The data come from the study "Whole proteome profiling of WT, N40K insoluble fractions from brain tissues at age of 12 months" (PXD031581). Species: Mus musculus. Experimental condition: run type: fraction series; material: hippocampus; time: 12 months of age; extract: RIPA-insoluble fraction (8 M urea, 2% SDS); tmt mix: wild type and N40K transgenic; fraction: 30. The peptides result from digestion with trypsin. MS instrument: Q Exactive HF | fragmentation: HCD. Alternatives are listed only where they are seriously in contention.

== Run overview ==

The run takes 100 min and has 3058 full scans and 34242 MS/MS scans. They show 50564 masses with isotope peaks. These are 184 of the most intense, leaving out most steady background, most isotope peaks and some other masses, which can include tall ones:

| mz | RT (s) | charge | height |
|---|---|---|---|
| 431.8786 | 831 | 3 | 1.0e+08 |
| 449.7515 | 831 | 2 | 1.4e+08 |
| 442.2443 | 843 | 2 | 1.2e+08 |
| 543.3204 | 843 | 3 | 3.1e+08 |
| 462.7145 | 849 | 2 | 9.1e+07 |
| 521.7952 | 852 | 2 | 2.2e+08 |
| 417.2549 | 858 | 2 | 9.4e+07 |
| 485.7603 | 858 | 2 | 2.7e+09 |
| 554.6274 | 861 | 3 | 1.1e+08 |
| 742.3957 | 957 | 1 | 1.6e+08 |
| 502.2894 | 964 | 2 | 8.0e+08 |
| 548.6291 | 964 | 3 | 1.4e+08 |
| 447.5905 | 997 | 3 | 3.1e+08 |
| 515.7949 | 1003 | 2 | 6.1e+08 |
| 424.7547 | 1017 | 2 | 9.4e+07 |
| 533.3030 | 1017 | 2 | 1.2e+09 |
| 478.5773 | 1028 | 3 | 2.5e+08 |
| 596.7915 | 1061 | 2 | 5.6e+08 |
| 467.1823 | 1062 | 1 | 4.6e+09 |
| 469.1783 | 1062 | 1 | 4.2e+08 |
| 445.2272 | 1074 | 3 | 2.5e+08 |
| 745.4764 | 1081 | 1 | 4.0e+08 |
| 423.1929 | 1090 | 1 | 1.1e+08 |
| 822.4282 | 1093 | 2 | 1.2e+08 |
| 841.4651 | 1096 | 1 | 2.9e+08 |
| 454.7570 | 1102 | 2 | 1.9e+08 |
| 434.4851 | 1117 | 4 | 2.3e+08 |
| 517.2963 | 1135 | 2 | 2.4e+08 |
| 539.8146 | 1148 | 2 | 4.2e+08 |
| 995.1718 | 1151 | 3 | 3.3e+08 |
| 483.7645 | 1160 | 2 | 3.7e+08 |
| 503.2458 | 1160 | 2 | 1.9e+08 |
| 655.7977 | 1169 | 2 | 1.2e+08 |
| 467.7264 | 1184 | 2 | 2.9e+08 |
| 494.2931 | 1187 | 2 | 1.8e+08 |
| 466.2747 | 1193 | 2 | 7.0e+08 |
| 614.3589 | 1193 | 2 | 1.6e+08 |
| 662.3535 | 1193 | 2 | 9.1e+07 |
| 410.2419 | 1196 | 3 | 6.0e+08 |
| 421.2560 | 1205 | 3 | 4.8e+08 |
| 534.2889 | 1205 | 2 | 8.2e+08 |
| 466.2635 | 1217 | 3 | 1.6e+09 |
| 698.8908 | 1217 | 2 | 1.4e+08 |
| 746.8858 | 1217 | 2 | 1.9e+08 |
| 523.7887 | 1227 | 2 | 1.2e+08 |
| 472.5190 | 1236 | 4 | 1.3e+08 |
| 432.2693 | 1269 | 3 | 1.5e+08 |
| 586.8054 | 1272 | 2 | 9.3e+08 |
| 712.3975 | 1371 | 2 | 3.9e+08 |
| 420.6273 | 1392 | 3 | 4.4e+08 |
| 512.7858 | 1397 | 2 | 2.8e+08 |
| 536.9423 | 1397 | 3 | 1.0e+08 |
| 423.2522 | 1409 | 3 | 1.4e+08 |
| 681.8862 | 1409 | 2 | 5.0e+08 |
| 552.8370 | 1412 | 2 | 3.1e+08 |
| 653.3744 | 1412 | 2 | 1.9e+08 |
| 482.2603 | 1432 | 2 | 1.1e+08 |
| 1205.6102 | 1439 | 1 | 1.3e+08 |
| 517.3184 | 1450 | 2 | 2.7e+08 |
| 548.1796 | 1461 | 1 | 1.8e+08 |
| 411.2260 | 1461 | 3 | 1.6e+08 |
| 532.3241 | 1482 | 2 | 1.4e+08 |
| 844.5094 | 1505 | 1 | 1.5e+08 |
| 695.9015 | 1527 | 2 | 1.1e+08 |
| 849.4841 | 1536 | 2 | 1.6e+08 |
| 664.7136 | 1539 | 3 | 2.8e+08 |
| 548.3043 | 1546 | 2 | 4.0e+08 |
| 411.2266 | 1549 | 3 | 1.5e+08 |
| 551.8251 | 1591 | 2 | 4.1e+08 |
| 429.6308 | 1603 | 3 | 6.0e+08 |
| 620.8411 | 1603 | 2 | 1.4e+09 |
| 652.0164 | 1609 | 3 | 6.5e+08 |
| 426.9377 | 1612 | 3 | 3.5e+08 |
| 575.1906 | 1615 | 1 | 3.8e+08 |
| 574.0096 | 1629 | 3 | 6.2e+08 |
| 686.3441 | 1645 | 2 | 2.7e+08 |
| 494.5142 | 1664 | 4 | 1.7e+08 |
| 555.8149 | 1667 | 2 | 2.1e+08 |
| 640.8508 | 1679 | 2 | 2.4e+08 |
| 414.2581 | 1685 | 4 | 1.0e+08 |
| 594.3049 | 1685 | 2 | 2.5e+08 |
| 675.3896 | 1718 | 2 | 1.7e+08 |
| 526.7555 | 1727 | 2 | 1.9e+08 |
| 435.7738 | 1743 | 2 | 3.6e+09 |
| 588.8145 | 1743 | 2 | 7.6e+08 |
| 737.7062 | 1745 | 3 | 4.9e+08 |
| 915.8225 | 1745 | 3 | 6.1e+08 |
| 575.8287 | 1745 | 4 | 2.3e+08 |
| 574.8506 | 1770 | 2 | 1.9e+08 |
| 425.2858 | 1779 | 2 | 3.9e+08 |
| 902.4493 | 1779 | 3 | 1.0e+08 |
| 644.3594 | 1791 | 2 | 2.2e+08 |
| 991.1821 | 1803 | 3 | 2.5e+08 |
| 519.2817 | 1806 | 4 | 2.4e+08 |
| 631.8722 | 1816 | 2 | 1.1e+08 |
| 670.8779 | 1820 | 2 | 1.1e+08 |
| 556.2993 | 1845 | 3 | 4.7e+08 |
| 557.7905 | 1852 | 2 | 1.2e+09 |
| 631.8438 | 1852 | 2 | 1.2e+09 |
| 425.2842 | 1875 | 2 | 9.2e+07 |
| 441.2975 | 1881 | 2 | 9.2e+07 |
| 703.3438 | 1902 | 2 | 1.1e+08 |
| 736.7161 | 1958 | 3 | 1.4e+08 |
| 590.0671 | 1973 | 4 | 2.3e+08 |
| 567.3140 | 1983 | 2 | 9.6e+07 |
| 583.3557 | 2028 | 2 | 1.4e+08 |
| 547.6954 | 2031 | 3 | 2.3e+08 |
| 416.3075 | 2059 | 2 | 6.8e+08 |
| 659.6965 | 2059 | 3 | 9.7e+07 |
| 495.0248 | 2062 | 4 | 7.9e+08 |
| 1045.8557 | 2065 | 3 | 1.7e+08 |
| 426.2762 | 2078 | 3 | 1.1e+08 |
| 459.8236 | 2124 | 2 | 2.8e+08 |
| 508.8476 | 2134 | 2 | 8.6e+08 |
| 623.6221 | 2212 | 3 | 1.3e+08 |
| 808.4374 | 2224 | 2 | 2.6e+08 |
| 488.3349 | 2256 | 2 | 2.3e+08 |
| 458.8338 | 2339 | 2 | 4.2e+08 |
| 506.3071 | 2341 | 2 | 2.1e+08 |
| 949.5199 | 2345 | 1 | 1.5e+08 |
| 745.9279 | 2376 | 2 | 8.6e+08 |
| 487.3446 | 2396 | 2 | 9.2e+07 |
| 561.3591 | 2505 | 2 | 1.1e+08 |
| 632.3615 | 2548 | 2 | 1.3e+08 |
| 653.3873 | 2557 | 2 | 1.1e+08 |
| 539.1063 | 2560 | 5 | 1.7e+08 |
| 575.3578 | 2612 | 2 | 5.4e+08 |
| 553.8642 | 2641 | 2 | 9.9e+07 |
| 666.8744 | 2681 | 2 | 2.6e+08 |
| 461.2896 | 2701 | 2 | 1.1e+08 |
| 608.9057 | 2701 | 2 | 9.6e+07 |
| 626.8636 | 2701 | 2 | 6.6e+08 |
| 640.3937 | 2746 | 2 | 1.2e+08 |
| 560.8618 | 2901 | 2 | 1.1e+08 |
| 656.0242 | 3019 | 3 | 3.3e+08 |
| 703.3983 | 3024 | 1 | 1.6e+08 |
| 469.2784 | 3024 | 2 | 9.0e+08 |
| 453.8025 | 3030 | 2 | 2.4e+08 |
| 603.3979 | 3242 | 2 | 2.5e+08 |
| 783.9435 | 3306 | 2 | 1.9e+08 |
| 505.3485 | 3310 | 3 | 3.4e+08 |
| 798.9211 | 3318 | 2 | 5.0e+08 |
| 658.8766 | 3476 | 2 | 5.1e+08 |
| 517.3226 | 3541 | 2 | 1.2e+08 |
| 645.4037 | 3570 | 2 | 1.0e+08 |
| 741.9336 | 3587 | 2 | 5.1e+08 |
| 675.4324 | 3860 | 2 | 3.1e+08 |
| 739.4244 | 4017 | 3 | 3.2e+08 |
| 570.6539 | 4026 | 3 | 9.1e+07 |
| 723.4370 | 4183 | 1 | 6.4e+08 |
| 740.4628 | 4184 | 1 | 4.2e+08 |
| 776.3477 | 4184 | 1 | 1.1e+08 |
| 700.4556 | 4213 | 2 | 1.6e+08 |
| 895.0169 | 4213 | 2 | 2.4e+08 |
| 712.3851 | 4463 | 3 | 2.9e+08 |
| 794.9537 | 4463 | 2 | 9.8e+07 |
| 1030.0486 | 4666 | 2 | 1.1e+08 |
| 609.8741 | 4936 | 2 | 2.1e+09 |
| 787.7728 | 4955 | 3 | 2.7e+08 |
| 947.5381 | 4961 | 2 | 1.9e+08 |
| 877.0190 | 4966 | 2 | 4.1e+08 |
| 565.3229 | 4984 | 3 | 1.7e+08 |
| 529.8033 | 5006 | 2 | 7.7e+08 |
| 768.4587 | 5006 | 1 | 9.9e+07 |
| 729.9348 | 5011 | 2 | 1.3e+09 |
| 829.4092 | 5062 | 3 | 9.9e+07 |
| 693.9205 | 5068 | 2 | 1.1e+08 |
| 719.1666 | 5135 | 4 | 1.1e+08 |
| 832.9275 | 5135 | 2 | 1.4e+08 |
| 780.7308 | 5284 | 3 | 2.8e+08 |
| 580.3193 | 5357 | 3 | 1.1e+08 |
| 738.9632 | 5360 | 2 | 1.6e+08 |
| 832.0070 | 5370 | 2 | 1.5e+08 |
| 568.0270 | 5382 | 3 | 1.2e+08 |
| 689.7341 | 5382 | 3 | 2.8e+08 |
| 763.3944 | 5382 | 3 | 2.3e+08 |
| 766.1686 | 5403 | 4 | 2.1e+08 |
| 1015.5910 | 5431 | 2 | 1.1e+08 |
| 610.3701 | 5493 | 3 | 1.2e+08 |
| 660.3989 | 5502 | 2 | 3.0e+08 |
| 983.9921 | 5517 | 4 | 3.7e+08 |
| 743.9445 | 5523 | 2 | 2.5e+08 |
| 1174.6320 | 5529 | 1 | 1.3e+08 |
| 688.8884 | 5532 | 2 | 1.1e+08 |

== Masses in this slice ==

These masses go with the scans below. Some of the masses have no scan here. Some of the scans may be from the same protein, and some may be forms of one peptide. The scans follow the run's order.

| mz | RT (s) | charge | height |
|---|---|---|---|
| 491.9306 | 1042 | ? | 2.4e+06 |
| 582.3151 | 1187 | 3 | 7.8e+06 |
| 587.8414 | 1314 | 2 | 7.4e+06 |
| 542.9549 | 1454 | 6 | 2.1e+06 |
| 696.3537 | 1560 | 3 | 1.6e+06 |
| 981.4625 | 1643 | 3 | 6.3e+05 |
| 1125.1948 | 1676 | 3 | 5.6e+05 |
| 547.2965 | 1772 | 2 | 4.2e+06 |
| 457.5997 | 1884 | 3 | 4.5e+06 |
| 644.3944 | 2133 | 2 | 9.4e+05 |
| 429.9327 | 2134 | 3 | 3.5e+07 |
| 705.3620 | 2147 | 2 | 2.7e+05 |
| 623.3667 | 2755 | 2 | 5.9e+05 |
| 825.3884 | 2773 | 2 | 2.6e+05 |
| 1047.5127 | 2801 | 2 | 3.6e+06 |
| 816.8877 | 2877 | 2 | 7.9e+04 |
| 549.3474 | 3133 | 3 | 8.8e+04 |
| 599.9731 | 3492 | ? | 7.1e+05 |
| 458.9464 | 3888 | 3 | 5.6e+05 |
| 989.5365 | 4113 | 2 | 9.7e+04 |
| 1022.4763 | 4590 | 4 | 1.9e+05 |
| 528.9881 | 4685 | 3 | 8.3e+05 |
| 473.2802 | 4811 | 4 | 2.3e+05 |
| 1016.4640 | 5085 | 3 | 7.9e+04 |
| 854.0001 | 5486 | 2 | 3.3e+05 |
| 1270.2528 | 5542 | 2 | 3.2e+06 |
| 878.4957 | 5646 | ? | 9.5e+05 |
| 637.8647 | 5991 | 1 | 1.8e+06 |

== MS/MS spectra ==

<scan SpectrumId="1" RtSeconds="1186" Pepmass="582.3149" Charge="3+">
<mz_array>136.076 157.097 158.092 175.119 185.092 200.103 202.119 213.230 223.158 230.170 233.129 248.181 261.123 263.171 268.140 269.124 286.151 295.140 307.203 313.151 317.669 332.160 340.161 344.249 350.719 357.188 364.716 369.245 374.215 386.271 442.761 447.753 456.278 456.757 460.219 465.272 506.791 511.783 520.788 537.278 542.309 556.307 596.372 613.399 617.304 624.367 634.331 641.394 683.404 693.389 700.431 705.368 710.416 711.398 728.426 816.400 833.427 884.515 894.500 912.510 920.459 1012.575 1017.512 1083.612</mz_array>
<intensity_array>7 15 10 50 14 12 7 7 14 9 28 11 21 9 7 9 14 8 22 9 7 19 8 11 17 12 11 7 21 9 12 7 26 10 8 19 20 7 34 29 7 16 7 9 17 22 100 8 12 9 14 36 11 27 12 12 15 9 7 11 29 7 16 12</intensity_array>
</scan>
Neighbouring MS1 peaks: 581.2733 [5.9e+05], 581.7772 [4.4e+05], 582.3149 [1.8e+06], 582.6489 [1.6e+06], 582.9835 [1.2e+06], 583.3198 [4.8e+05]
Explained peaks:
* 634.331 = y5+
* 175.119 = y1+
* 705.368 = y6+
* 520.788 = b8++
* 537.278 = y4+
* 920.459 = y8+
* 233.129 = int PY-CO
* 711.398 = b5-NH3+
* 456.278 = b2-NH3+
* 624.367 = b4-NH3+
* 261.123 = int PY
* 374.215 = y3+
* 332.160 = int APY
* 617.304 = y5-NH3+
* 1017.512 = y9+
* 556.307 = b9++
* 833.427 = y7+
* 157.097 = int SP-CO
* 185.092 = int SP
* 700.431 = a5+
* 286.151 = y2-NH3+
* 200.103 = int QA
* 816.400 = y7-NH3+
* 728.426 = b5+
* 357.188 = y3-NH3+
* 912.510 = b7+
* 710.416 = b5-H2O+
* 364.716 = b5++
* 158.092 = y1-NH3+
* 456.757 = b7++
* 230.170 = intact tag
* 313.151 = int PSQ
* 884.515 = a7+
* 386.271 = b1+
* 613.399 = a4+
* 460.219 = int QAPY
* 641.394 = b4+
* 295.140 = int PSQ-H2O
* 136.076 = Y immonium
* 447.753 = b7-H2O++
* 511.783 = b8-H2O++
* 894.500 = b7-H2O+
* 317.669 = y5++
Leading candidate: [TMT6plex]-RSPASPSQAPYAQR
Assignment confidence: confident, 99%
Lower-ranked matches: nothing close

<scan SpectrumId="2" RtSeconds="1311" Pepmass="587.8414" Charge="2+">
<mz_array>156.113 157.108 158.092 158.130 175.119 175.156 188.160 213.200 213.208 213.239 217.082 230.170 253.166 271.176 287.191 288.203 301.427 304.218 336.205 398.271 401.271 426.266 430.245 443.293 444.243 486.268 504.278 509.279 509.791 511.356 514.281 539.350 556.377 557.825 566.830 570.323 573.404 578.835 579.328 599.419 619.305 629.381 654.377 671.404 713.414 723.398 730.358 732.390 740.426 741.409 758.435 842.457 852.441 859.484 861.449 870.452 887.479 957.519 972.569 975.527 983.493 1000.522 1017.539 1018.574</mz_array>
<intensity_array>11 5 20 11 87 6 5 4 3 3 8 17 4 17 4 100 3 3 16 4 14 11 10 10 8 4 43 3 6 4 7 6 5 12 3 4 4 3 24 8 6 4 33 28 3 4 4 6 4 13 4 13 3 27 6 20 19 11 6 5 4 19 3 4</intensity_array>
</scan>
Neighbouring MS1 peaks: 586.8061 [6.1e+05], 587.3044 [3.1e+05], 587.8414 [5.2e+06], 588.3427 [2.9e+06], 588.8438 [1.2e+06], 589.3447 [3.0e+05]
Explained peaks:
* 288.203 = y2+
* 175.119 = y1+
* 504.278 = y4+
* 654.377 = b4-NH3+
* 671.404 = b4+
* 859.484 = a6+
* 579.328 = precursor-NH3++
* 158.092 = y1-NH3+
* 870.452 = b6-NH3+
* 887.479 = b6+
* 271.176 = y2-NH3+
* 230.170 = intact tag
* 336.205 = b4++
* 741.409 = b5-NH3+
* 426.266 = b2-NH3+
* 443.293 = b2+
* 217.082 = int SE
* 444.243 = b6++
* 732.390 = y6+
* 619.305 = y5+
* 539.350 = b3-NH3+
* 157.108 = y1-H2O+
* 556.377 = b3+
* 740.426 = b5-H2O+
* 287.191 = b1+
* 486.268 = y4-H2O+
* 758.435 = b5+
* 578.835 = precursor-H2O++
Leading candidate: [TMT6plex]-GRLDSELR
Assignment confidence: confident, 99%
Lower-ranked matches: nothing close

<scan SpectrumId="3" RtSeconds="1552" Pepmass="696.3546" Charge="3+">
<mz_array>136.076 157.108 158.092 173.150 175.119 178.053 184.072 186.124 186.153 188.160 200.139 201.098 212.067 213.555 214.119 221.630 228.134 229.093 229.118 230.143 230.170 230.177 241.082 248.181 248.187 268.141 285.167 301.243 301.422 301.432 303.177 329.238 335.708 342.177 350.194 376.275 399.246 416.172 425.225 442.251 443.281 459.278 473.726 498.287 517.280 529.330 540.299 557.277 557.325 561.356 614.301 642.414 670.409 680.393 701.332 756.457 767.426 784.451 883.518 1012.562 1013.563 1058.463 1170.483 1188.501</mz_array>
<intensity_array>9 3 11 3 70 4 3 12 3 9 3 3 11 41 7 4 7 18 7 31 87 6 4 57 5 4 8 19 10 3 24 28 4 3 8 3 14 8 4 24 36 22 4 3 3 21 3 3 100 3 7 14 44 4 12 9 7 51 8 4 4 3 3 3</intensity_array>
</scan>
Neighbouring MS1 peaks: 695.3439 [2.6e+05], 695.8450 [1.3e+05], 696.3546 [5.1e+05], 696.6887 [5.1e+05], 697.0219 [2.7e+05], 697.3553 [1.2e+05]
Explained peaks:
* 557.325 = b3+
* 230.170 = intact tag
* 175.119 = y1+
* 784.451 = b5+
* 670.409 = b4+
* 443.281 = b2+
* 230.143 = y3++
* 329.238 = b1+
* 442.251 = y3-NH3+
* 459.278 = y3+
* 529.330 = a3+
* 301.243 = a1+
* 229.093 = int NN
* 642.414 = a4+
* 186.124 = int NV-CO
* 701.332 = y6-NH3+
* 158.092 = y1-NH3+
* 756.457 = a5+
* 285.167 = int QR
* 883.518 = b6+
* 614.301 = y5-NH3+
* 228.134 = int NL
* 229.118 = int VE
* 214.119 = int NV
* 767.426 = b5-NH3+
* 1013.563 = b7+ M+1
* 221.630 = y3-NH3++
* 473.726 = y8++
* 1012.562 = b7+
* 157.108 = y1-H2O+
* 540.299 = b3-NH3+
* 200.139 = int NL-CO
* 342.177 = int NNL
* 1058.463 = y9-NH3+
* 557.277 = y4-NH3+
* 201.098 = int NN-CO
Leading candidate: [TMT6plex]-VNNLNVEENNSGDQRR
Assignment confidence: confident, 99%
Lower-ranked matches: nothing close

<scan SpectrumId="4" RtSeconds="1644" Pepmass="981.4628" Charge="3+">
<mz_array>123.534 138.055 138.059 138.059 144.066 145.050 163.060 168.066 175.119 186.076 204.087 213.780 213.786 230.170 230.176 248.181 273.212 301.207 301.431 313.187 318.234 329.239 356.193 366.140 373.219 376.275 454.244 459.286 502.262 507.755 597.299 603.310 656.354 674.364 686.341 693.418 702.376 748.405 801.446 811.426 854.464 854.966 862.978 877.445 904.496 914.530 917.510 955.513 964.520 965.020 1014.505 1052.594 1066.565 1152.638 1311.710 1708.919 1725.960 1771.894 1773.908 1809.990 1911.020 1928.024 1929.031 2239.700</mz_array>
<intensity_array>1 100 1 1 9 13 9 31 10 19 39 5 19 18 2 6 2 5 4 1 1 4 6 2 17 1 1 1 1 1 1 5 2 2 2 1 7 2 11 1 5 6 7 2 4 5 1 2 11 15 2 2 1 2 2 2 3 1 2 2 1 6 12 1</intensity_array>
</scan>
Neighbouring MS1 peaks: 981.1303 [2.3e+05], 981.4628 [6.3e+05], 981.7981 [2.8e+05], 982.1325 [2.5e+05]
Explained peaks:
* 138.055 = HexNAc fragment
* 204.087 = HexNAc
* 168.066 = HexNAc-2H2O
* 186.076 = HexNAc-H2O
* 230.170 = intact tag
* 373.219 = y3+
* 965.020 = Y1++ M+1
* 1929.031 = Y1+ M+1
* 801.446 = y7+
* 964.520 = Y1++
* 175.119 = y1+
* 144.066 = HexNAc fragment
* 702.376 = y6+
* 862.978 = Y0++
* 1928.024 = Y1+
* 356.193 = y3-NH3+
* 603.310 = y5+
* 914.530 = y8+
* 301.207 = b1+
* 366.140 = HexHexNAc
* 1152.638 = y10+
* 674.364 = b5+
* 656.354 = b5-H2O+
* 273.212 = a1+
* 454.244 = b7-NH3++
* 811.426 = b6+
* 502.262 = y4+
Leading candidate: [TMT6plex]-AN[Glycan:HexNAc2Hex5]GTTHLVVTEPTR picked at isotope +1
Assignment confidence: probable, 90%
Lower-ranked matches: nothing close

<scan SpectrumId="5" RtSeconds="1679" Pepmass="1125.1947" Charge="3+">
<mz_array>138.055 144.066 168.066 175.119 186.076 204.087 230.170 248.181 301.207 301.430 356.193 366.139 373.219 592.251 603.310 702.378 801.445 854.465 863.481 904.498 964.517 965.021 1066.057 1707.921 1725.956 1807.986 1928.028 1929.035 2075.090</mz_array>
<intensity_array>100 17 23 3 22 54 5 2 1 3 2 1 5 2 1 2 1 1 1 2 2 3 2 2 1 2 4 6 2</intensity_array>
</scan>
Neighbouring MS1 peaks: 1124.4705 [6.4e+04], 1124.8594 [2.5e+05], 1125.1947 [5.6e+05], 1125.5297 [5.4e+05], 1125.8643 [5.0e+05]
Explained peaks:
* 138.055 = HexNAc fragment
* 204.087 = HexNAc
* 168.066 = HexNAc-2H2O
* 186.076 = HexNAc-H2O
* 144.066 = HexNAc fragment
* 1929.035 = Y1+ M+1
* 230.170 = intact tag
* 373.219 = y3+
* 1928.028 = Y1+
* 965.021 = Y1++ M+1
* 175.119 = y1+
* 964.517 = Y1++
* 702.378 = y6+
* 356.193 = y3-NH3+
* 1066.057 = Y2++
* 801.445 = y7+
* 366.139 = HexHexNAc
* 603.310 = y5+
* 301.207 = b1+
Leading candidate: [TMT6plex]-ANGTTHLVVTEPTR plus an N-glycan near 1648 Da; its composition is open, taking the precursor as the M+1 isotope peak
Assignment confidence: probable, 90%
Lower-ranked matches: nothing close

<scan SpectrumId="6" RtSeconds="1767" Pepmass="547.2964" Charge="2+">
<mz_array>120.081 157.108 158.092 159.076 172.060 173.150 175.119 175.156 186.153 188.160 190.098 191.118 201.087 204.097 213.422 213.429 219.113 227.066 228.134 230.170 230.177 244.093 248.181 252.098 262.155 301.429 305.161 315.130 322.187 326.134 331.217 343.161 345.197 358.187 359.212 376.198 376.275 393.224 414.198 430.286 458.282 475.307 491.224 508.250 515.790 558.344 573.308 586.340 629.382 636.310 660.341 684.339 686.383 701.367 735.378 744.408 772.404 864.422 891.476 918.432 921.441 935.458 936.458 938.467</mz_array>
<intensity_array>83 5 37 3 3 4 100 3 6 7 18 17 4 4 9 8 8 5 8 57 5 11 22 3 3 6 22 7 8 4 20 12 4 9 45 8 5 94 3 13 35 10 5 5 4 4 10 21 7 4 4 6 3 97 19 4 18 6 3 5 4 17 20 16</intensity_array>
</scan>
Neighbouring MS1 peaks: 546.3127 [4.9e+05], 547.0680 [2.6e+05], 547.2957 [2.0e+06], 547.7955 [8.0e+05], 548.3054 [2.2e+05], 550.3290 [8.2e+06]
Explained peaks:
* 175.119 = y1+
* 701.367 = b4+
* 393.224 = y3+
* 120.081 = F immonium
* 230.170 = intact tag
* 359.212 = b1+
* 158.092 = y1-NH3+
* 458.282 = b2+
* 305.161 = y2-NH3+
* 586.340 = b3+
* 331.217 = a1+
* 735.378 = y6+
* 772.404 = b5+
* 191.118 = int AF-CO
* 430.286 = a2+
* 343.161 = int VQD
* 244.093 = int QD
* 376.198 = y3-NH3+
* 219.113 = int AF
* 322.187 = y2+
* 228.134 = int VQ
* 315.130 = int QDA
* 684.339 = b4-NH3+
* 508.250 = y4+
* 157.108 = y1-H2O+
* 491.224 = y4-NH3+
* 744.408 = a5+
* 636.310 = y5+
* 558.344 = a3+
* 414.198 = int VQDA
Leading candidate: [TMT6plex]-EVQDAFR
Assignment confidence: confident, 99%
Lower-ranked matches: nothing close

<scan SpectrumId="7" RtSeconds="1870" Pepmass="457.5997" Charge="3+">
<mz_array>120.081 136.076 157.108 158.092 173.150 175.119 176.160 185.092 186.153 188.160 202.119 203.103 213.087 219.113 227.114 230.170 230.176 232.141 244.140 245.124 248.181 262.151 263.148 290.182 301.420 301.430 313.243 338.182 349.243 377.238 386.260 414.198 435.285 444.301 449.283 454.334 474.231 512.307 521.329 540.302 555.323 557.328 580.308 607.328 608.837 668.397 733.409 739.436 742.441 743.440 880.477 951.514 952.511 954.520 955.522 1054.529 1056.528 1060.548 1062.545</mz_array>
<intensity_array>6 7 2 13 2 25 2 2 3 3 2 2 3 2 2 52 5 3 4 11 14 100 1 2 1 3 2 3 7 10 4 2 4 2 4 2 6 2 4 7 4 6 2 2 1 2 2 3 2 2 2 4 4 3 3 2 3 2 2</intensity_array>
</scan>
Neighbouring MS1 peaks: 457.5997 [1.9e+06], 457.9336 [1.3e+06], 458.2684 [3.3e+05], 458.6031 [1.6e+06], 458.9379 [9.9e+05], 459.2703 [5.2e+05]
Explained peaks:
* 262.151 = y2+
* 230.170 = intact tag
* 175.119 = y1+
* 158.092 = y1-NH3+
* 245.124 = y2-NH3+
* 377.238 = b1+
* 540.302 = b2+
* 349.243 = a1+
* 136.076 = Y immonium
* 120.081 = F immonium
* 474.231 = y4+
* 555.323 = b5++
* 244.140 = y2-H2O+
* 449.283 = b3++
* 521.329 = int YK[TMT6plex]
* 213.087 = int PD
* 512.307 = a2+
* 733.409 = int YK[TMT6plex]PD
* 157.108 = y1-H2O+
* 185.092 = int PD-CO
Leading candidate: [TMT6plex]-FYK[TMT6plex]PDSR
Assignment confidence: confident, 98%
Lower-ranked matches: nothing close

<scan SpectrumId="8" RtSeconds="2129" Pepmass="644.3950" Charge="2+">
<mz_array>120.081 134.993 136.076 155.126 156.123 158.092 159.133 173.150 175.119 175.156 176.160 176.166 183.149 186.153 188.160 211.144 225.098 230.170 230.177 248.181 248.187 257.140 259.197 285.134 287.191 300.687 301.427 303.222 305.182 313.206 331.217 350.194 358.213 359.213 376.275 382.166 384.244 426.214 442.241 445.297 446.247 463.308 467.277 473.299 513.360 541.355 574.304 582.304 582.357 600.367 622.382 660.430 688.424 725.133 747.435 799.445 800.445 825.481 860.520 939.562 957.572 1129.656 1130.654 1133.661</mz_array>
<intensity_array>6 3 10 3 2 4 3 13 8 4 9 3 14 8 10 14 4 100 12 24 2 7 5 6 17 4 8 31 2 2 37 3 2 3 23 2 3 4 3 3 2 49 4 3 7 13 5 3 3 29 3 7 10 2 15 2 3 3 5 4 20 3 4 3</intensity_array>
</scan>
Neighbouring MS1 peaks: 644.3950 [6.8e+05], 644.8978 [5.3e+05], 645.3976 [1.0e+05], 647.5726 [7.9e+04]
Explained peaks:
* 230.170 = intact tag
* 463.308 = y2+
* 331.217 = b1+
* 303.222 = a1+
* 600.367 = y3+
* 376.275 = y1+
* 957.572 = y6+
* 747.435 = y4+
* 211.144 = int PL
* 183.149 = int PL-CO
* 541.355 = b3+
* 688.424 = b4+
* 660.430 = a4+
* 257.140 = int FH-CO
* 513.360 = a3+
* 120.081 = F immonium
* 285.134 = int FH
* 860.520 = y5+
* 225.098 = int HS
* 939.562 = y6-H2O+
* 582.357 = y3-H2O+
* 582.304 = int PLFHS
* 825.481 = b5+
* 445.297 = y2-H2O+
* 358.213 = int PLF
Leading candidate: [TMT6plex]-TPLFHSK[TMT6plex]
Assignment confidence: confident, 99%
Lower-ranked matches: nothing close

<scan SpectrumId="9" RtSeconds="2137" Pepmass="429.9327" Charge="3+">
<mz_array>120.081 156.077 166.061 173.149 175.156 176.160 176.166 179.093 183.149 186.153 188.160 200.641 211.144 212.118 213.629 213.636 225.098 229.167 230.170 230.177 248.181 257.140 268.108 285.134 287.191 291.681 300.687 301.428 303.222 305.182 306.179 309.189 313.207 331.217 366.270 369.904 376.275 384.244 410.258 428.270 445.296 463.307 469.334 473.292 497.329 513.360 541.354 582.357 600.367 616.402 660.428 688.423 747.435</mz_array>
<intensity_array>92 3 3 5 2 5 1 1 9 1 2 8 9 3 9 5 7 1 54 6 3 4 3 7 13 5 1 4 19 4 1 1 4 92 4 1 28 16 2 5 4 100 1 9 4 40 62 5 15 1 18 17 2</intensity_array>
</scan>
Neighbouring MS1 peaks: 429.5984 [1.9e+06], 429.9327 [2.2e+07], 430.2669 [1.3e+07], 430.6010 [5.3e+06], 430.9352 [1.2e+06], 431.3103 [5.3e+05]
The same neutral mass as scan 8, at another charge and at about the same time. Shared peaks include that scan's b1+, b3+, b4+, y1+, y2+, y3+ and y4+.
Explained peaks:
* 463.307 = y2+
* 120.081 = F immonium
* 331.217 = b1+
* 541.354 = b3+
* 230.170 = intact tag
* 513.360 = a3+
* 376.275 = y1+
* 303.222 = a1+
* 660.428 = a4+
* 688.423 = b4+
* 600.367 = y3+
* 211.144 = int PL
* 183.149 = int PL-CO
* 285.134 = int FH
* 225.098 = int HS
* 582.357 = y3-H2O+
* 291.681 = y3-H2O++
* 428.270 = b2+
* 445.296 = y2-H2O+
* 257.140 = int FH-CO
* 747.435 = y4+
* 410.258 = b2-H2O+
* 300.687 = y3++
Leading candidate: [TMT6plex]-TPLFHSK[TMT6plex]
Assignment confidence: confident, 99%
Lower-ranked matches: nothing close

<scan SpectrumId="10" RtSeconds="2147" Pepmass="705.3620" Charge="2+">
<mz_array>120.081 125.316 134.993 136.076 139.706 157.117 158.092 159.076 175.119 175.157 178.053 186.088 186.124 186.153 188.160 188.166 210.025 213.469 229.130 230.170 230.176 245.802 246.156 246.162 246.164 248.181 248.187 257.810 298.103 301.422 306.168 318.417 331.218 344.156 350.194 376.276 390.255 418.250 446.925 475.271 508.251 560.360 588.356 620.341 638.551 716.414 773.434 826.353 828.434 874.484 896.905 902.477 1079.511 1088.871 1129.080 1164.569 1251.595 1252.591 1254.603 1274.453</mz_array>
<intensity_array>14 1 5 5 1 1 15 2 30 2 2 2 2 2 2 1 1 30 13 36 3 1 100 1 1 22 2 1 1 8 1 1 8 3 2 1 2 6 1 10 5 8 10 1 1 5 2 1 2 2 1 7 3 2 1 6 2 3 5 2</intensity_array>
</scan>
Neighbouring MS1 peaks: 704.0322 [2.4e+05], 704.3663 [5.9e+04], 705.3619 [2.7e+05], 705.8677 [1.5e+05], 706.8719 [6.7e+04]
Explained peaks:
* 246.156 = y2+
* 230.170 = intact tag
* 175.119 = y1+
* 158.092 = y1-NH3+
* 120.081 = F immonium
* 229.130 = y2-NH3+
* 475.271 = b3+
* 588.356 = b4+
* 331.218 = b1+
* 560.360 = a4+
* 902.477 = b7+
* 418.250 = b2+
* 1164.569 = b9+
* 716.414 = b5+
* 508.251 = y4+
* 1079.511 = y10+
* 344.156 = y3-NH3+
* 390.255 = a2+
* 186.088 = int QG
* 773.434 = b6+
* 874.484 = a7+
Leading candidate: [TMT6plex]-TSGLQGEFDAR
Assignment confidence: probable, 90%
Lower-ranked matches: nothing close

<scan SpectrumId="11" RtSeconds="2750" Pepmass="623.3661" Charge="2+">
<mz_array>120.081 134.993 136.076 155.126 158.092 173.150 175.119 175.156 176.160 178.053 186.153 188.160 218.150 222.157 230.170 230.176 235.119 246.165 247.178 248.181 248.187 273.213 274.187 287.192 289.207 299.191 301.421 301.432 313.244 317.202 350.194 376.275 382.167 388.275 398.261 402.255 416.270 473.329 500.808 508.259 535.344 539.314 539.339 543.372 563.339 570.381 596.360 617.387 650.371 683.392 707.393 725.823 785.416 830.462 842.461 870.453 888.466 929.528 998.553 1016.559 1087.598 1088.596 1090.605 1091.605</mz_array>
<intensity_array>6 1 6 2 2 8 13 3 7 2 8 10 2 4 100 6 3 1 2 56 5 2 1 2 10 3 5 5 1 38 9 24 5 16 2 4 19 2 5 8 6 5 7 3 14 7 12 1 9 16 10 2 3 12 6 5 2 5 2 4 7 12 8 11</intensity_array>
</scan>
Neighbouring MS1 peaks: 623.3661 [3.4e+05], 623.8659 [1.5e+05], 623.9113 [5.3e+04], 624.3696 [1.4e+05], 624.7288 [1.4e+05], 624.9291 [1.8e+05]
Explained peaks:
* 230.170 = intact tag
* 317.202 = b1+
* 376.275 = y1+
* 416.270 = b2+
* 388.275 = a2+
* 683.392 = y4+
* 563.339 = b3+
* 596.360 = y3+
* 830.462 = y5+
* 289.207 = a1+
* 707.393 = b5+
* 650.371 = b4+
* 539.339 = y2+
* 535.344 = a3+
* 120.081 = F immonium
* 842.461 = a6+
* 136.076 = Y immonium
* 929.528 = y6+
* 870.453 = b6+
* 398.261 = b2-H2O+
Leading candidate: [TMT6plex]-SVFSGYK[TMT6plex]
Assignment confidence: confident, 99%
Lower-ranked matches: nothing close

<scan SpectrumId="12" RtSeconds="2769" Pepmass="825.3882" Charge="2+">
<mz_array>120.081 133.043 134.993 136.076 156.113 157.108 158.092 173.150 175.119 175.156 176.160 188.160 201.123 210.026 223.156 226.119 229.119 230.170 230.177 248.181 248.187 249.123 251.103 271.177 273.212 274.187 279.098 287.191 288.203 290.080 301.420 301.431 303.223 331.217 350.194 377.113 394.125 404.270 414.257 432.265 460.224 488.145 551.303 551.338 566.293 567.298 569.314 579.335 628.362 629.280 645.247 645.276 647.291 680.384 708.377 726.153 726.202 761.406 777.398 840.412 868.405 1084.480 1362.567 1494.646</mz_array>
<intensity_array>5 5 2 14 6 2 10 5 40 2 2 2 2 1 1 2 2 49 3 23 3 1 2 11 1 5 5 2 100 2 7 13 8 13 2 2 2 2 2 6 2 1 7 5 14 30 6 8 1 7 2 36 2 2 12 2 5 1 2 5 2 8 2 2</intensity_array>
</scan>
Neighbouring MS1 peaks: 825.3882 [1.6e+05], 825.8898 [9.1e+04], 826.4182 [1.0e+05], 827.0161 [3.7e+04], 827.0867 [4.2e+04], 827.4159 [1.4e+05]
Explained peaks:
* 288.203 = y2+
* 230.170 = intact tag
* 175.119 = y1+
* 566.293 = y4+
* 136.076 = Y immonium
* 331.217 = b1+
* 708.377 = b4+
* 271.177 = y2-NH3+
* 158.092 = y1-NH3+
* 303.223 = a1+
* 1084.480 = b7+
* 579.335 = b3+
* 432.265 = b2+
* 120.081 = F immonium
* 551.338 = a3+
* 279.098 = int DY
* 133.043 = C(cam) immonium
* 840.412 = a5+
* 201.123 = int DL-CO
* 404.270 = a2+
* 868.405 = b5+
* 229.119 = int DL
* 680.384 = a4+
* 1362.567 = b9+
* 394.125 = int DYD
* 251.103 = int DY-CO
* 414.257 = b2-H2O+
* 157.108 = y1-H2O+
* 290.080 = int EC[Carbamidomethyl]
* 377.113 = int C[Carbamidomethyl]TD
* 249.123 = int TF
Leading candidate: [TMT6plex]-TTFEC[Carbamidomethyl]TDYDLR
Assignment confidence: confident, 99%
Lower-ranked matches: nothing close

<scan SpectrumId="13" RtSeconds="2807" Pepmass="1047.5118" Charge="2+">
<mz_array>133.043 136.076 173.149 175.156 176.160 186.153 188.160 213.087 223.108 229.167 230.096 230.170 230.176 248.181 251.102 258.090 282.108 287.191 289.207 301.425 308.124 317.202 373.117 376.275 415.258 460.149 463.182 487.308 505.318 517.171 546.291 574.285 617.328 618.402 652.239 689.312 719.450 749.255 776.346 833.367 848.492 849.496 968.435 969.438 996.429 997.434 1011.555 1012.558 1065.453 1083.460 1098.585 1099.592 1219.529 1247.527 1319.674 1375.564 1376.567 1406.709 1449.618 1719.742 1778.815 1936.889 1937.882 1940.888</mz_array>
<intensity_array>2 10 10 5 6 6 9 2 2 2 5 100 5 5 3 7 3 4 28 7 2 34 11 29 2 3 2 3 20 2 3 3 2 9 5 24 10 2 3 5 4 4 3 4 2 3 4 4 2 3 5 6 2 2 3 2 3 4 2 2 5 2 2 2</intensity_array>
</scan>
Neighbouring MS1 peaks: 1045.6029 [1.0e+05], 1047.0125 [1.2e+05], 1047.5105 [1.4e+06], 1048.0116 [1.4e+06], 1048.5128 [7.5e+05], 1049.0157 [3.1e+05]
Explained peaks:
* 230.170 = intact tag
* 317.202 = b1+
* 376.275 = y1+
* 289.207 = a1+
* 689.312 = b4+
* 505.318 = y2+
* 373.117 = int PC[Carbamidomethyl]D
* 136.076 = Y immonium
* 719.450 = y4+
* 618.402 = y3+
* 258.090 = int PC[Carbamidomethyl]
* 1099.592 = y7+ M+1
* 833.367 = b6+
* 1098.585 = y7+
* 230.096 = int PC[Carbamidomethyl]-CO
* 849.496 = y5+ M+1
* 848.492 = y5+
* 1012.558 = y6+ M+1
* 1011.555 = y6+
* 969.438 = a7+ M+1
* 1083.460 = b8+
* 968.435 = a7+
* 546.291 = a3+
* 776.346 = b5+
* 1376.567 = b10+ M+1
* 574.285 = b3+
* 460.149 = int PC[Carbamidomethyl]DS
* 487.308 = y2-H2O+
* 251.102 = int YS
* 223.108 = int YS-CO
* 1375.564 = b10+
* 996.429 = b7+
* 517.171 = int PC[Carbamidomethyl]DSG
* 133.043 = C(cam) immonium
* 1065.453 = b8-H2O+
* 308.124 = int SGY
Leading candidate: [TMT6plex]-SPC[Carbamidomethyl]DSGYSYETIEK[TMT6plex]
Assignment confidence: confident, 99%
Lower-ranked matches: nothing close

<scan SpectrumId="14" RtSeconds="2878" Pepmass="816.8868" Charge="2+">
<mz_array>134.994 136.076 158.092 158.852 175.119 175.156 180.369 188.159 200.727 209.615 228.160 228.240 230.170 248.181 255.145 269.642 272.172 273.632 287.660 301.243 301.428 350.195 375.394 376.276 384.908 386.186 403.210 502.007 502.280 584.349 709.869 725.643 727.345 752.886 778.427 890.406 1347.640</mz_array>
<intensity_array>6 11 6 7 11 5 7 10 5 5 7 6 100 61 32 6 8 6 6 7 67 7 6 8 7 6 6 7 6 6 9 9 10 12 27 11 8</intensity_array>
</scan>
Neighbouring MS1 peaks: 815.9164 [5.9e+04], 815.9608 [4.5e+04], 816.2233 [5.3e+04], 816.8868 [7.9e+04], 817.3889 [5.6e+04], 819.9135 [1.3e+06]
Explained peaks:
* 230.170 = intact tag
* 255.145 = y2-NH3+
* 778.427 = y6+
* 136.076 = Y immonium
* 175.119 = y1+
* 272.172 = y2+
* 158.092 = y1-NH3+
* 386.186 = y3-NH3+
* 403.210 = y3+
* 502.280 = y4+
Leading candidate: [TMT6plex]-M[Oxidation]M[Oxidation]ESDYIVMPR
Assignment confidence: confident, 99%
Lower-ranked matches: nothing close

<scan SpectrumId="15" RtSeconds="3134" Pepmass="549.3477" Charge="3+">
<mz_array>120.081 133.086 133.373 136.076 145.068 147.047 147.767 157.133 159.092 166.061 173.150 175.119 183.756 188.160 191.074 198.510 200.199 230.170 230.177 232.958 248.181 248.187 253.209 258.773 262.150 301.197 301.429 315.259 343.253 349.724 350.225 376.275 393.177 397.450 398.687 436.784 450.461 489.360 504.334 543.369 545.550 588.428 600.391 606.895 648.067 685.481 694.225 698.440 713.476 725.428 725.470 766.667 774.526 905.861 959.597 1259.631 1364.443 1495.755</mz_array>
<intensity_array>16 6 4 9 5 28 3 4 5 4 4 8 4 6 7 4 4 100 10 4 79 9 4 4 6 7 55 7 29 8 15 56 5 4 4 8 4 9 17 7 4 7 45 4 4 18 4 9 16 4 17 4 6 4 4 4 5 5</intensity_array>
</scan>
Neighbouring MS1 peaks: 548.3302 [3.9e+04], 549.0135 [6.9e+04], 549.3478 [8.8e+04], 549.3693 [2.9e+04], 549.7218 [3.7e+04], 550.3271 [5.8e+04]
Explained peaks:
* 230.170 = intact tag
* 376.275 = y1+
* 600.391 = b4+
* 343.253 = b1+
* 685.481 = a5+
* 504.334 = y2+
* 713.476 = b5+
* 350.225 = y4++ M+1
* 698.440 = y4+
* 349.724 = y4++
* 543.369 = b3+
* 315.259 = a1+
* 301.197 = y3++
Leading candidate: [TMT6plex]-LISGIHPPPQK[TMT6plex] picked at isotope +1
Assignment confidence: confident, 99%
Lower-ranked matches: nothing close

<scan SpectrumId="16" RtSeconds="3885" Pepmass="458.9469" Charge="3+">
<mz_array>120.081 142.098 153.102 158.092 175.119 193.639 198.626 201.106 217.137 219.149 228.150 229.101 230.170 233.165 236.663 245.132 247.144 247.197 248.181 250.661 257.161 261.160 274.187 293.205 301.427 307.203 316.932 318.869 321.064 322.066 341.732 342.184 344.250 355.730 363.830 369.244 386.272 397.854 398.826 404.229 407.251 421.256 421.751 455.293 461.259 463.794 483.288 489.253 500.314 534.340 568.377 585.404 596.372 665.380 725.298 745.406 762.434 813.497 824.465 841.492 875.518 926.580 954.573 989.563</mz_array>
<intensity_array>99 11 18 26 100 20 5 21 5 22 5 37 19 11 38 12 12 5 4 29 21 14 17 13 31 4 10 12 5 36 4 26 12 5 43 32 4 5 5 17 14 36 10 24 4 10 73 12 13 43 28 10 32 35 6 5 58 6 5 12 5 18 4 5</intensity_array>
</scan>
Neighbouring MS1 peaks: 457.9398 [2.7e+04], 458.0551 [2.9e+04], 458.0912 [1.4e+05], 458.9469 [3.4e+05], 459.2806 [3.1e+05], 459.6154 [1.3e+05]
Explained peaks:
* 175.119 = y1+
* 120.081 = F immonium
* 483.288 = b2-NH3+
* 762.434 = y6+
* 534.340 = y4+
* 229.101 = int PM
* 421.256 = y3+
* 665.380 = y5+
* 596.372 = b3-NH3+
* 250.661 = b2++
* 158.092 = y1-NH3+
* 342.184 = int IPM
* 219.149 = int FV-CO
* 201.106 = int PM-CO
* 257.161 = y2-NH3+
* 193.639 = b1++
* 230.170 = intact tag
* 926.580 = a6+
* 404.229 = y3-NH3+
* 274.187 = y2+
* 261.160 = int LF
* 500.314 = b2+
* 247.144 = int FV
* 841.492 = b5+
* 489.253 = int PMLF
* 245.132 = int ML
* 233.165 = int LF-CO
* 585.404 = a3+
* 813.497 = a5+
* 875.518 = y7+
* 745.406 = y6-NH3+
* 355.730 = b4++
* 217.137 = int ML-CO
* 824.465 = b5-NH3+
* 989.563 = y8+
* 954.573 = b6+
* 386.272 = b1+
* 307.203 = b3++
Leading candidate: [TMT6plex]-RNIPMLFVR
Assignment confidence: confident, 99%
Lower-ranked matches: nothing close

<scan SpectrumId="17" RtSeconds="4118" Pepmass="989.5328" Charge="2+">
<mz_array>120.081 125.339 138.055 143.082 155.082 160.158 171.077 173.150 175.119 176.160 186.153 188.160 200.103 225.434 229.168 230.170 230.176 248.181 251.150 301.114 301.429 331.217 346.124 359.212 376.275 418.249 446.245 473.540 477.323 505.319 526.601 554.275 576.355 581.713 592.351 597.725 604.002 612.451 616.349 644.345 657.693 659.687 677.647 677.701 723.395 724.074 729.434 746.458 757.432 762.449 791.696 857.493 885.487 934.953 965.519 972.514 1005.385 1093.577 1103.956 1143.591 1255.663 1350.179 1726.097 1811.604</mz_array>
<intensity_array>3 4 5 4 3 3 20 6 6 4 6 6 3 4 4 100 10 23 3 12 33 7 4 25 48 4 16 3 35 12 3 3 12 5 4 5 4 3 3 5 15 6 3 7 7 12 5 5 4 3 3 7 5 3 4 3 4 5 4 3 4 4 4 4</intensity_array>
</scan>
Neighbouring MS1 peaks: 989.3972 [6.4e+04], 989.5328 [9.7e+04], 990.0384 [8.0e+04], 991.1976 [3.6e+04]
Explained peaks:
* 230.170 = intact tag
* 376.275 = y1+
* 477.323 = y2+
* 359.212 = b1+
* 446.245 = b2+
* 857.493 = a6+
* 723.395 = y4+
* 331.217 = a1+
* 885.487 = b6+
* 1093.577 = y7+
* 644.345 = b4+
* 729.434 = a5+
* 1255.663 = b9+
* 965.519 = y6+
* 592.351 = y3+
* 757.432 = b5+
* 418.249 = a2+
* 616.349 = a4+
Leading candidate: [TMT6plex]-ESPTLQQELMDTK[TMT6plex]
Assignment confidence: confident, 99%
Lower-ranked matches: nothing close

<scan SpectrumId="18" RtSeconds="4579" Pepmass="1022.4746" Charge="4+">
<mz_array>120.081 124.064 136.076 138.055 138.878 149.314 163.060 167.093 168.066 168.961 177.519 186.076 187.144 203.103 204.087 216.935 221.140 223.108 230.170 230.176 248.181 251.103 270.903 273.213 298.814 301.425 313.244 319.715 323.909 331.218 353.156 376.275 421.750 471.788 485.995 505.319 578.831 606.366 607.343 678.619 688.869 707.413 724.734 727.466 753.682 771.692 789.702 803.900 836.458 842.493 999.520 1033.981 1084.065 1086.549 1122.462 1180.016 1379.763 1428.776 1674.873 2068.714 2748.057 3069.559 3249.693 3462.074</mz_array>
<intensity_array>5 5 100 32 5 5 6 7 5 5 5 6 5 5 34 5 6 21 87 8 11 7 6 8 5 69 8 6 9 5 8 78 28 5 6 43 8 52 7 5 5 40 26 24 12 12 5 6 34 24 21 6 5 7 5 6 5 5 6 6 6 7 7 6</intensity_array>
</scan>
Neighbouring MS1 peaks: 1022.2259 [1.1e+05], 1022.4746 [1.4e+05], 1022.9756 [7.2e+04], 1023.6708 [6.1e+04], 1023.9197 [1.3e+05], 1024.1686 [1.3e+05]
Explained peaks:
* 136.076 = Y immonium
* 230.170 = intact tag
* 376.275 = y1+
* 606.366 = y3+
* 505.319 = y2+
* 707.413 = y4+
* 836.458 = y5+
* 421.750 = b5++
* 842.493 = b5+
* 727.466 = b4+
* 223.108 = int SY-CO
* 999.520 = y6+
* 353.156 = int GGHT
* 578.831 = b8++
* 1086.549 = y7+
* 607.343 = b9++
* 251.103 = int SY
* 803.900 = b12++
* 203.103 = int TT
* 688.869 = b10++
Leading candidate: [TMT6plex]-RLLDDISNGYDDTEDGGHTLGDC[Carbamidomethyl]SYSYETTEK[TMT6plex] picked at isotope +2
Assignment confidence: probable, 90%
Lower-ranked matches: nothing close

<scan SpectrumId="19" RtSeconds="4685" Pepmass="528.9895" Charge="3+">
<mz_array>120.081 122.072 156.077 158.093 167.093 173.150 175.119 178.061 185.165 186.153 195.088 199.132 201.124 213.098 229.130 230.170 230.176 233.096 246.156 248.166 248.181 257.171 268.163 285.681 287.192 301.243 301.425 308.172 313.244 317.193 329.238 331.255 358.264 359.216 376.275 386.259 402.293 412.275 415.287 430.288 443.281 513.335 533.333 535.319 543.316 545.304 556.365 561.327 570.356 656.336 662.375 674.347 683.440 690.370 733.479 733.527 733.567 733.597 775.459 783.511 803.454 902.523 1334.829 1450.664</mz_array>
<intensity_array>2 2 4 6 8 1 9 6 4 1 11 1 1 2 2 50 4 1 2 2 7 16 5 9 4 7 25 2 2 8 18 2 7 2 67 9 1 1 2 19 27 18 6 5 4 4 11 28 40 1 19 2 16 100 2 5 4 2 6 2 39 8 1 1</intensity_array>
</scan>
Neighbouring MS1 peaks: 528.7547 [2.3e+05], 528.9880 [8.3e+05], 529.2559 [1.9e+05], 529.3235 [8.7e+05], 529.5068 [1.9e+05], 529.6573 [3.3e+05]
Explained peaks:
* 690.370 = b4+
* 376.275 = y1+
* 230.170 = intact tag
* 570.356 = y3+
* 803.454 = b5+
* 561.327 = b3+
* 662.375 = a4+
* 430.288 = b2+
* 513.335 = y2+
* 329.238 = b1+
* 257.171 = y2++
* 683.440 = y4+
* 195.088 = int GH
* 285.681 = y3++
* 167.093 = int GH-CO
* 902.523 = b6+
* 301.243 = a1+
* 358.264 = y1-H2O+
* 775.459 = a5+
* 533.333 = a3+
* 543.316 = b3-H2O+
* 308.172 = int LGH
* 233.096 = int TM
* 412.275 = b2-H2O+
* 402.293 = a2+
Leading candidate: [TMT6plex]-VTMELVLGHK[TMT6plex]
Assignment confidence: confident, 99%
Lower-ranked matches: nothing close

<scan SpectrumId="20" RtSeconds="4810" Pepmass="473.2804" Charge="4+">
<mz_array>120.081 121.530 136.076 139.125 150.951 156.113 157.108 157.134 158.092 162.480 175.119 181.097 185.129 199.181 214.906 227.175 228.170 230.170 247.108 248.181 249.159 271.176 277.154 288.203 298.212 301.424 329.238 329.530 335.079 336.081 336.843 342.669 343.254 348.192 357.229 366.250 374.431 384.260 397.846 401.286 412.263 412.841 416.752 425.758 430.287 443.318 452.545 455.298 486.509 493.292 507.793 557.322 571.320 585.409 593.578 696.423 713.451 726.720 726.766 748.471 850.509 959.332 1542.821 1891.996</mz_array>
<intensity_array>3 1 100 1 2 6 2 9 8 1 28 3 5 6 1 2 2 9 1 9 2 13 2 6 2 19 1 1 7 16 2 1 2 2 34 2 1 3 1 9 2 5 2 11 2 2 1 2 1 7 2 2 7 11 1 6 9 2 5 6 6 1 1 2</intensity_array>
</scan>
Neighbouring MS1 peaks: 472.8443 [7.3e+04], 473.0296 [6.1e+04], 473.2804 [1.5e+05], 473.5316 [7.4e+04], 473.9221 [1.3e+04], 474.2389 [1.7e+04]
Explained peaks:
* 136.076 = Y immonium
* 357.229 = b4++
* 175.119 = y1+
* 271.176 = y2-NH3+
* 425.758 = b5++
* 585.409 = y5+
* 401.286 = y3+
* 713.451 = b4+
* 157.134 = int LA-CO
* 230.170 = intact tag
* 158.092 = y1-NH3+
* 571.320 = b7++
* 288.203 = y2+
* 748.471 = y6+
* 696.423 = b4-NH3+
* 199.181 = int LL-CO
* 850.509 = b5+
* 185.129 = int LA
* 384.260 = y3-NH3+
* 277.154 = int YL
* 416.752 = b5-H2O++
* 298.212 = int LAL
* 227.175 = int LL
* 455.298 = y4-NH3+
* 249.159 = int YL-CO
* 348.192 = int YLA
* 157.108 = y1-H2O+
* 329.238 = b1+
Leading candidate: [TMT6plex]-VRLDHYQYLALLR picked at isotope +1
Assignment confidence: confident, 99%
Lower-ranked matches: nothing close

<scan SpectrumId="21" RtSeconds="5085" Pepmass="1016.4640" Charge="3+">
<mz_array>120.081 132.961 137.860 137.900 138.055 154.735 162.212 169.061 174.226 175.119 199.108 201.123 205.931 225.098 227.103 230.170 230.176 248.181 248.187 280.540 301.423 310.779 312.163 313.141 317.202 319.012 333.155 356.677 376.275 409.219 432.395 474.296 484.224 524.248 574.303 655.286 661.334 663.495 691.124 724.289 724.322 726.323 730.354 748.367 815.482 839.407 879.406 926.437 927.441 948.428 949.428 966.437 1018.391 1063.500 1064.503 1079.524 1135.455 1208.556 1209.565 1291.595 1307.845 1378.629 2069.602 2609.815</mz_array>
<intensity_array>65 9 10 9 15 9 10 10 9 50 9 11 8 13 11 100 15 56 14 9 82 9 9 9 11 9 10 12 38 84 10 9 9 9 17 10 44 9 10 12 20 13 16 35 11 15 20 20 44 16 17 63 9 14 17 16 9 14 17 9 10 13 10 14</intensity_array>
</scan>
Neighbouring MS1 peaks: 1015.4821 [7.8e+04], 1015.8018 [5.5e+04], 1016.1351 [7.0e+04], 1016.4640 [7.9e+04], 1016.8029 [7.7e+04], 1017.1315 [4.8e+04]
Explained peaks:
* 230.170 = intact tag
* 409.219 = y3+
* 120.081 = F immonium
* 966.437 = b7+
* 175.119 = y1+
* 661.334 = b4+
* 927.441 = y8+ M+1
* 748.367 = b5+
* 879.406 = b6+
* 926.437 = y8+
* 1209.565 = b9+ M+1
* 1064.503 = y9+ M+1
* 949.428 = b7-H2O+ M+1
* 574.303 = b3+
* 948.428 = b7-H2O+
* 730.354 = b5-H2O+
* 1079.524 = b8+
* 839.407 = y7+
* 1063.500 = y9+
* 1208.556 = b9+
* 726.323 = y6+
* 225.098 = int HS
* 227.103 = int PE
* 317.202 = b1+
* 201.123 = int SI
* 655.286 = y5+
* 333.155 = int FGQ
* 524.248 = y4+
* 199.108 = int PE-CO
Leading candidate: [TMT6plex]-SEQSSMSIEFGQESPEHSLAMDFSR picked at isotope +2
Assignment confidence: probable, 90%
Lower-ranked matches: [TMT6plex]-SEQSSMSIEFGQ[Deamidated]ESPEHSLAMDFSR picked at isotope +1 - unlikely, 10%
The extra dalton could be deamidation or an isotope peak.

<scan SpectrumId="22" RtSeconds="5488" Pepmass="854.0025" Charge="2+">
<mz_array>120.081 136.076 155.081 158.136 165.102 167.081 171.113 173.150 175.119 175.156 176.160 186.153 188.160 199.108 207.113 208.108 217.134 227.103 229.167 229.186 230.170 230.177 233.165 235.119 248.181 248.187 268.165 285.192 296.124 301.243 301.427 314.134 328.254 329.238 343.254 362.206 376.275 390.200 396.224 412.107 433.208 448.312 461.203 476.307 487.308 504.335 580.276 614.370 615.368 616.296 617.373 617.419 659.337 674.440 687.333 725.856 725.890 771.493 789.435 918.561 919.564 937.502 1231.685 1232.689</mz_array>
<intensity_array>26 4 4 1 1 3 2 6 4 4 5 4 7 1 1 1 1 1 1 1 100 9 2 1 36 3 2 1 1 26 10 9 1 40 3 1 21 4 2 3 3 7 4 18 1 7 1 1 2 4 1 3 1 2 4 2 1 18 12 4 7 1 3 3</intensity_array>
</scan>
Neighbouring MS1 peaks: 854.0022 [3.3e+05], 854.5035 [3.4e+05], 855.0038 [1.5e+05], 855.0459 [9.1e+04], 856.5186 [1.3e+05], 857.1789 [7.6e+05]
Explained peaks:
* 230.170 = intact tag
* 329.238 = b1+
* 301.243 = a1+
* 120.081 = F immonium
* 376.275 = y1+
* 476.307 = b2+
* 771.493 = y5+
* 789.435 = b5+
* 314.134 = int PTD
* 448.312 = a2+
* 504.335 = y2+
* 461.203 = int FPTD
* 918.561 = y6+
* 155.081 = int PG
* 1232.689 = y9+ M+1
* 617.419 = y3+
* 1231.685 = y9+
* 268.165 = int PGL
* 674.440 = y4+
* 171.113 = int GL
* 396.224 = int PGLQ
* 487.308 = y2-NH3+
* 199.108 = int PT
* 296.124 = int PTD-H2O
Leading candidate: [TMT6plex]-VFPTDFPGLQK[TMT6plex]
Assignment confidence: confident, 99%
Lower-ranked matches: nothing close

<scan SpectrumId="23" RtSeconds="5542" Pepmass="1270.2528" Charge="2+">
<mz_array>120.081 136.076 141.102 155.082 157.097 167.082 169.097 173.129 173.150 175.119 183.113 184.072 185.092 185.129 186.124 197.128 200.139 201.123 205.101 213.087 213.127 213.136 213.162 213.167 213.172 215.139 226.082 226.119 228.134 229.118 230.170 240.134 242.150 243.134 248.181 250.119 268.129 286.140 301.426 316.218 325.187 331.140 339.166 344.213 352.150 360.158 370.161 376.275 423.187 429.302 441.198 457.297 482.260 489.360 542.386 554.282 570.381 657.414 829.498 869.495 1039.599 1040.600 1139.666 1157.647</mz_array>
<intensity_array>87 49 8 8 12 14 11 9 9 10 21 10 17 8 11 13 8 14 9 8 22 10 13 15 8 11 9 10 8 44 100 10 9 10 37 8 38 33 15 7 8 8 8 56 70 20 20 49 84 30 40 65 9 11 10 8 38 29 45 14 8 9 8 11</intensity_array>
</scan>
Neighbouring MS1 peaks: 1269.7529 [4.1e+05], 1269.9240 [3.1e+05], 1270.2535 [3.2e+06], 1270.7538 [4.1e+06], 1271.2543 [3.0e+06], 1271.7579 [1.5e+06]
Explained peaks:
* 230.170 = intact tag
* 120.081 = F immonium
* 457.297 = b2+
* 344.213 = b1+
* 376.275 = y1+
* 829.498 = y5+
* 570.381 = b3+
* 286.140 = int DLG
* 429.302 = a2+
* 657.414 = b4+
* 869.495 = b6+
* 489.360 = y2+
* 542.386 = a3+
* 1040.600 = b8+ M+1
* 482.260 = int PDLGV
* 1039.599 = b8+
* 316.218 = a1+
Leading candidate: [TMT6plex]-NLISPDLGVVFLNVPENLK[TMT6plex]
Assignment confidence: confident, 99%
Lower-ranked matches: nothing close

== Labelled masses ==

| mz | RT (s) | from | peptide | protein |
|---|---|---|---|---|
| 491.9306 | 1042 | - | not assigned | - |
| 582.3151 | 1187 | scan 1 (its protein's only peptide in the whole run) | [TMT6plex]-RSPASPSQAPYAQR | Cpeb3 (rests on one peptide) |
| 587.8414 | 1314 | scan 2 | [TMT6plex]-GRLDSELR | KRT5 of Homo sapiens (or a close relative), a contaminant |
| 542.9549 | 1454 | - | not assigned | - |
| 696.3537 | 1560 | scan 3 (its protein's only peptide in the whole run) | [TMT6plex]-VNNLNVEENNSGDQRR | Maged1 (rests on one peptide) |
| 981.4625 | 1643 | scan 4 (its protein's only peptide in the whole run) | [TMT6plex]-AN[Glycan:HexNAc2Hex5]GTTHLVVTEPTR picked at isotope +1 | Cntn3 (rests on one peptide) |
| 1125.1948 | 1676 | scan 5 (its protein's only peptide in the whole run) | [TMT6plex]-ANGTTHLVVTEPTR, glycosylated (about 1648 Da of glycan, composition uncertain), taking the precursor as the M+1 isotope peak | Cntn3 (rests on one peptide) |
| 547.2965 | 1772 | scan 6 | [TMT6plex]-EVQDAFR | Adgrb3 |
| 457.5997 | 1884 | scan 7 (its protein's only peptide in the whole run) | [TMT6plex]-FYK[TMT6plex]PDSR | Mrpl3 (rests on one peptide) |
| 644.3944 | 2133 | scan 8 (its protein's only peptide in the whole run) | [TMT6plex]-TPLFHSK[TMT6plex] | Sema7a (rests on one peptide) |
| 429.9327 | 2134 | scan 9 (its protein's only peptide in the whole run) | [TMT6plex]-TPLFHSK[TMT6plex] | Sema7a (rests on one peptide) |
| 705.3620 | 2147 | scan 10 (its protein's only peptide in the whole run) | [TMT6plex]-TSGLQGEFDAR | Ermp1 (rests on one peptide) |
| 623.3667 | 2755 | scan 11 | [TMT6plex]-SVFSGYK[TMT6plex] | Mical3 |
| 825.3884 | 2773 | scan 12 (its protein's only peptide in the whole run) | [TMT6plex]-TTFEC[Carbamidomethyl]TDYDLR | Mterf2 (rests on one peptide) |
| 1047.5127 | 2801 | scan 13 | [TMT6plex]-SPC[Carbamidomethyl]DSGYSYETIEK[TMT6plex] | Map1b |
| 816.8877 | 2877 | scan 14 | [TMT6plex]-M[Oxidation]M[Oxidation]ESDYIVMPR | Adgrb3 |
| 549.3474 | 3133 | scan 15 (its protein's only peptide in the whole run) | [TMT6plex]-LISGIHPPPQK[TMT6plex] picked at isotope +1 | Pdzd8 (rests on one peptide) |
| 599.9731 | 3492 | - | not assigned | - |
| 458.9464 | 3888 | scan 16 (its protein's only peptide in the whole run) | [TMT6plex]-RNIPMLFVR | Lsm3 (rests on one peptide) |
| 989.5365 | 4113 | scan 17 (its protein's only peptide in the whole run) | [TMT6plex]-ESPTLQQELMDTK[TMT6plex] | Bltp3a (rests on one peptide) |
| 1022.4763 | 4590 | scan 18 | [TMT6plex]-RLLDDISNGYDDTEDGGHTLGDC[Carbamidomethyl]SYSYETTEK[TMT6plex] picked at isotope +2 | Map1b |
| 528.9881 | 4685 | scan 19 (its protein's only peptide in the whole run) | [TMT6plex]-VTMELVLGHK[TMT6plex] | C2cd3 (rests on one peptide) |
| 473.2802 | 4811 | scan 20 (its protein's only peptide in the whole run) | [TMT6plex]-VRLDHYQYLALLR picked at isotope +1 | Bltp3a (rests on one peptide) |
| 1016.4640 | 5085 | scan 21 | [TMT6plex]-SEQSSMSIEFGQESPEHSLAMDFSR picked at isotope +2 | Map1b |
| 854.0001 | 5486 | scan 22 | [TMT6plex]-VFPTDFPGLQK[TMT6plex] | Adgrb3 |
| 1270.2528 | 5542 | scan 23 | [TMT6plex]-NLISPDLGVVFLNVPENLK[TMT6plex] | Map1b |
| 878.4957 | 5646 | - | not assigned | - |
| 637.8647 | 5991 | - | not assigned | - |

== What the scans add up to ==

- Scans 6, 14 and 22: 3 peptides of Adhesion G protein-coupled receptor B3 (Adgrb3, Q80ZF8). These scans cover residues 133-143, 1153-1159 and 1303-1313 of its 1522 residues.
- Scans 13, 18, 21 and 23: 4 peptides of Microtubule-associated protein 1B (Map1b, P14873). These scans cover residues 348-366, 1636-1660, 1911-1924 and 1978-2009 of its 2464 residues.
- Scans 17 and 20: 2 peptides of MKIAA4127 protein (Bltp3a, Q570Z6). These scans cover residues 901-913 and 1472-1484 of its 1510 residues.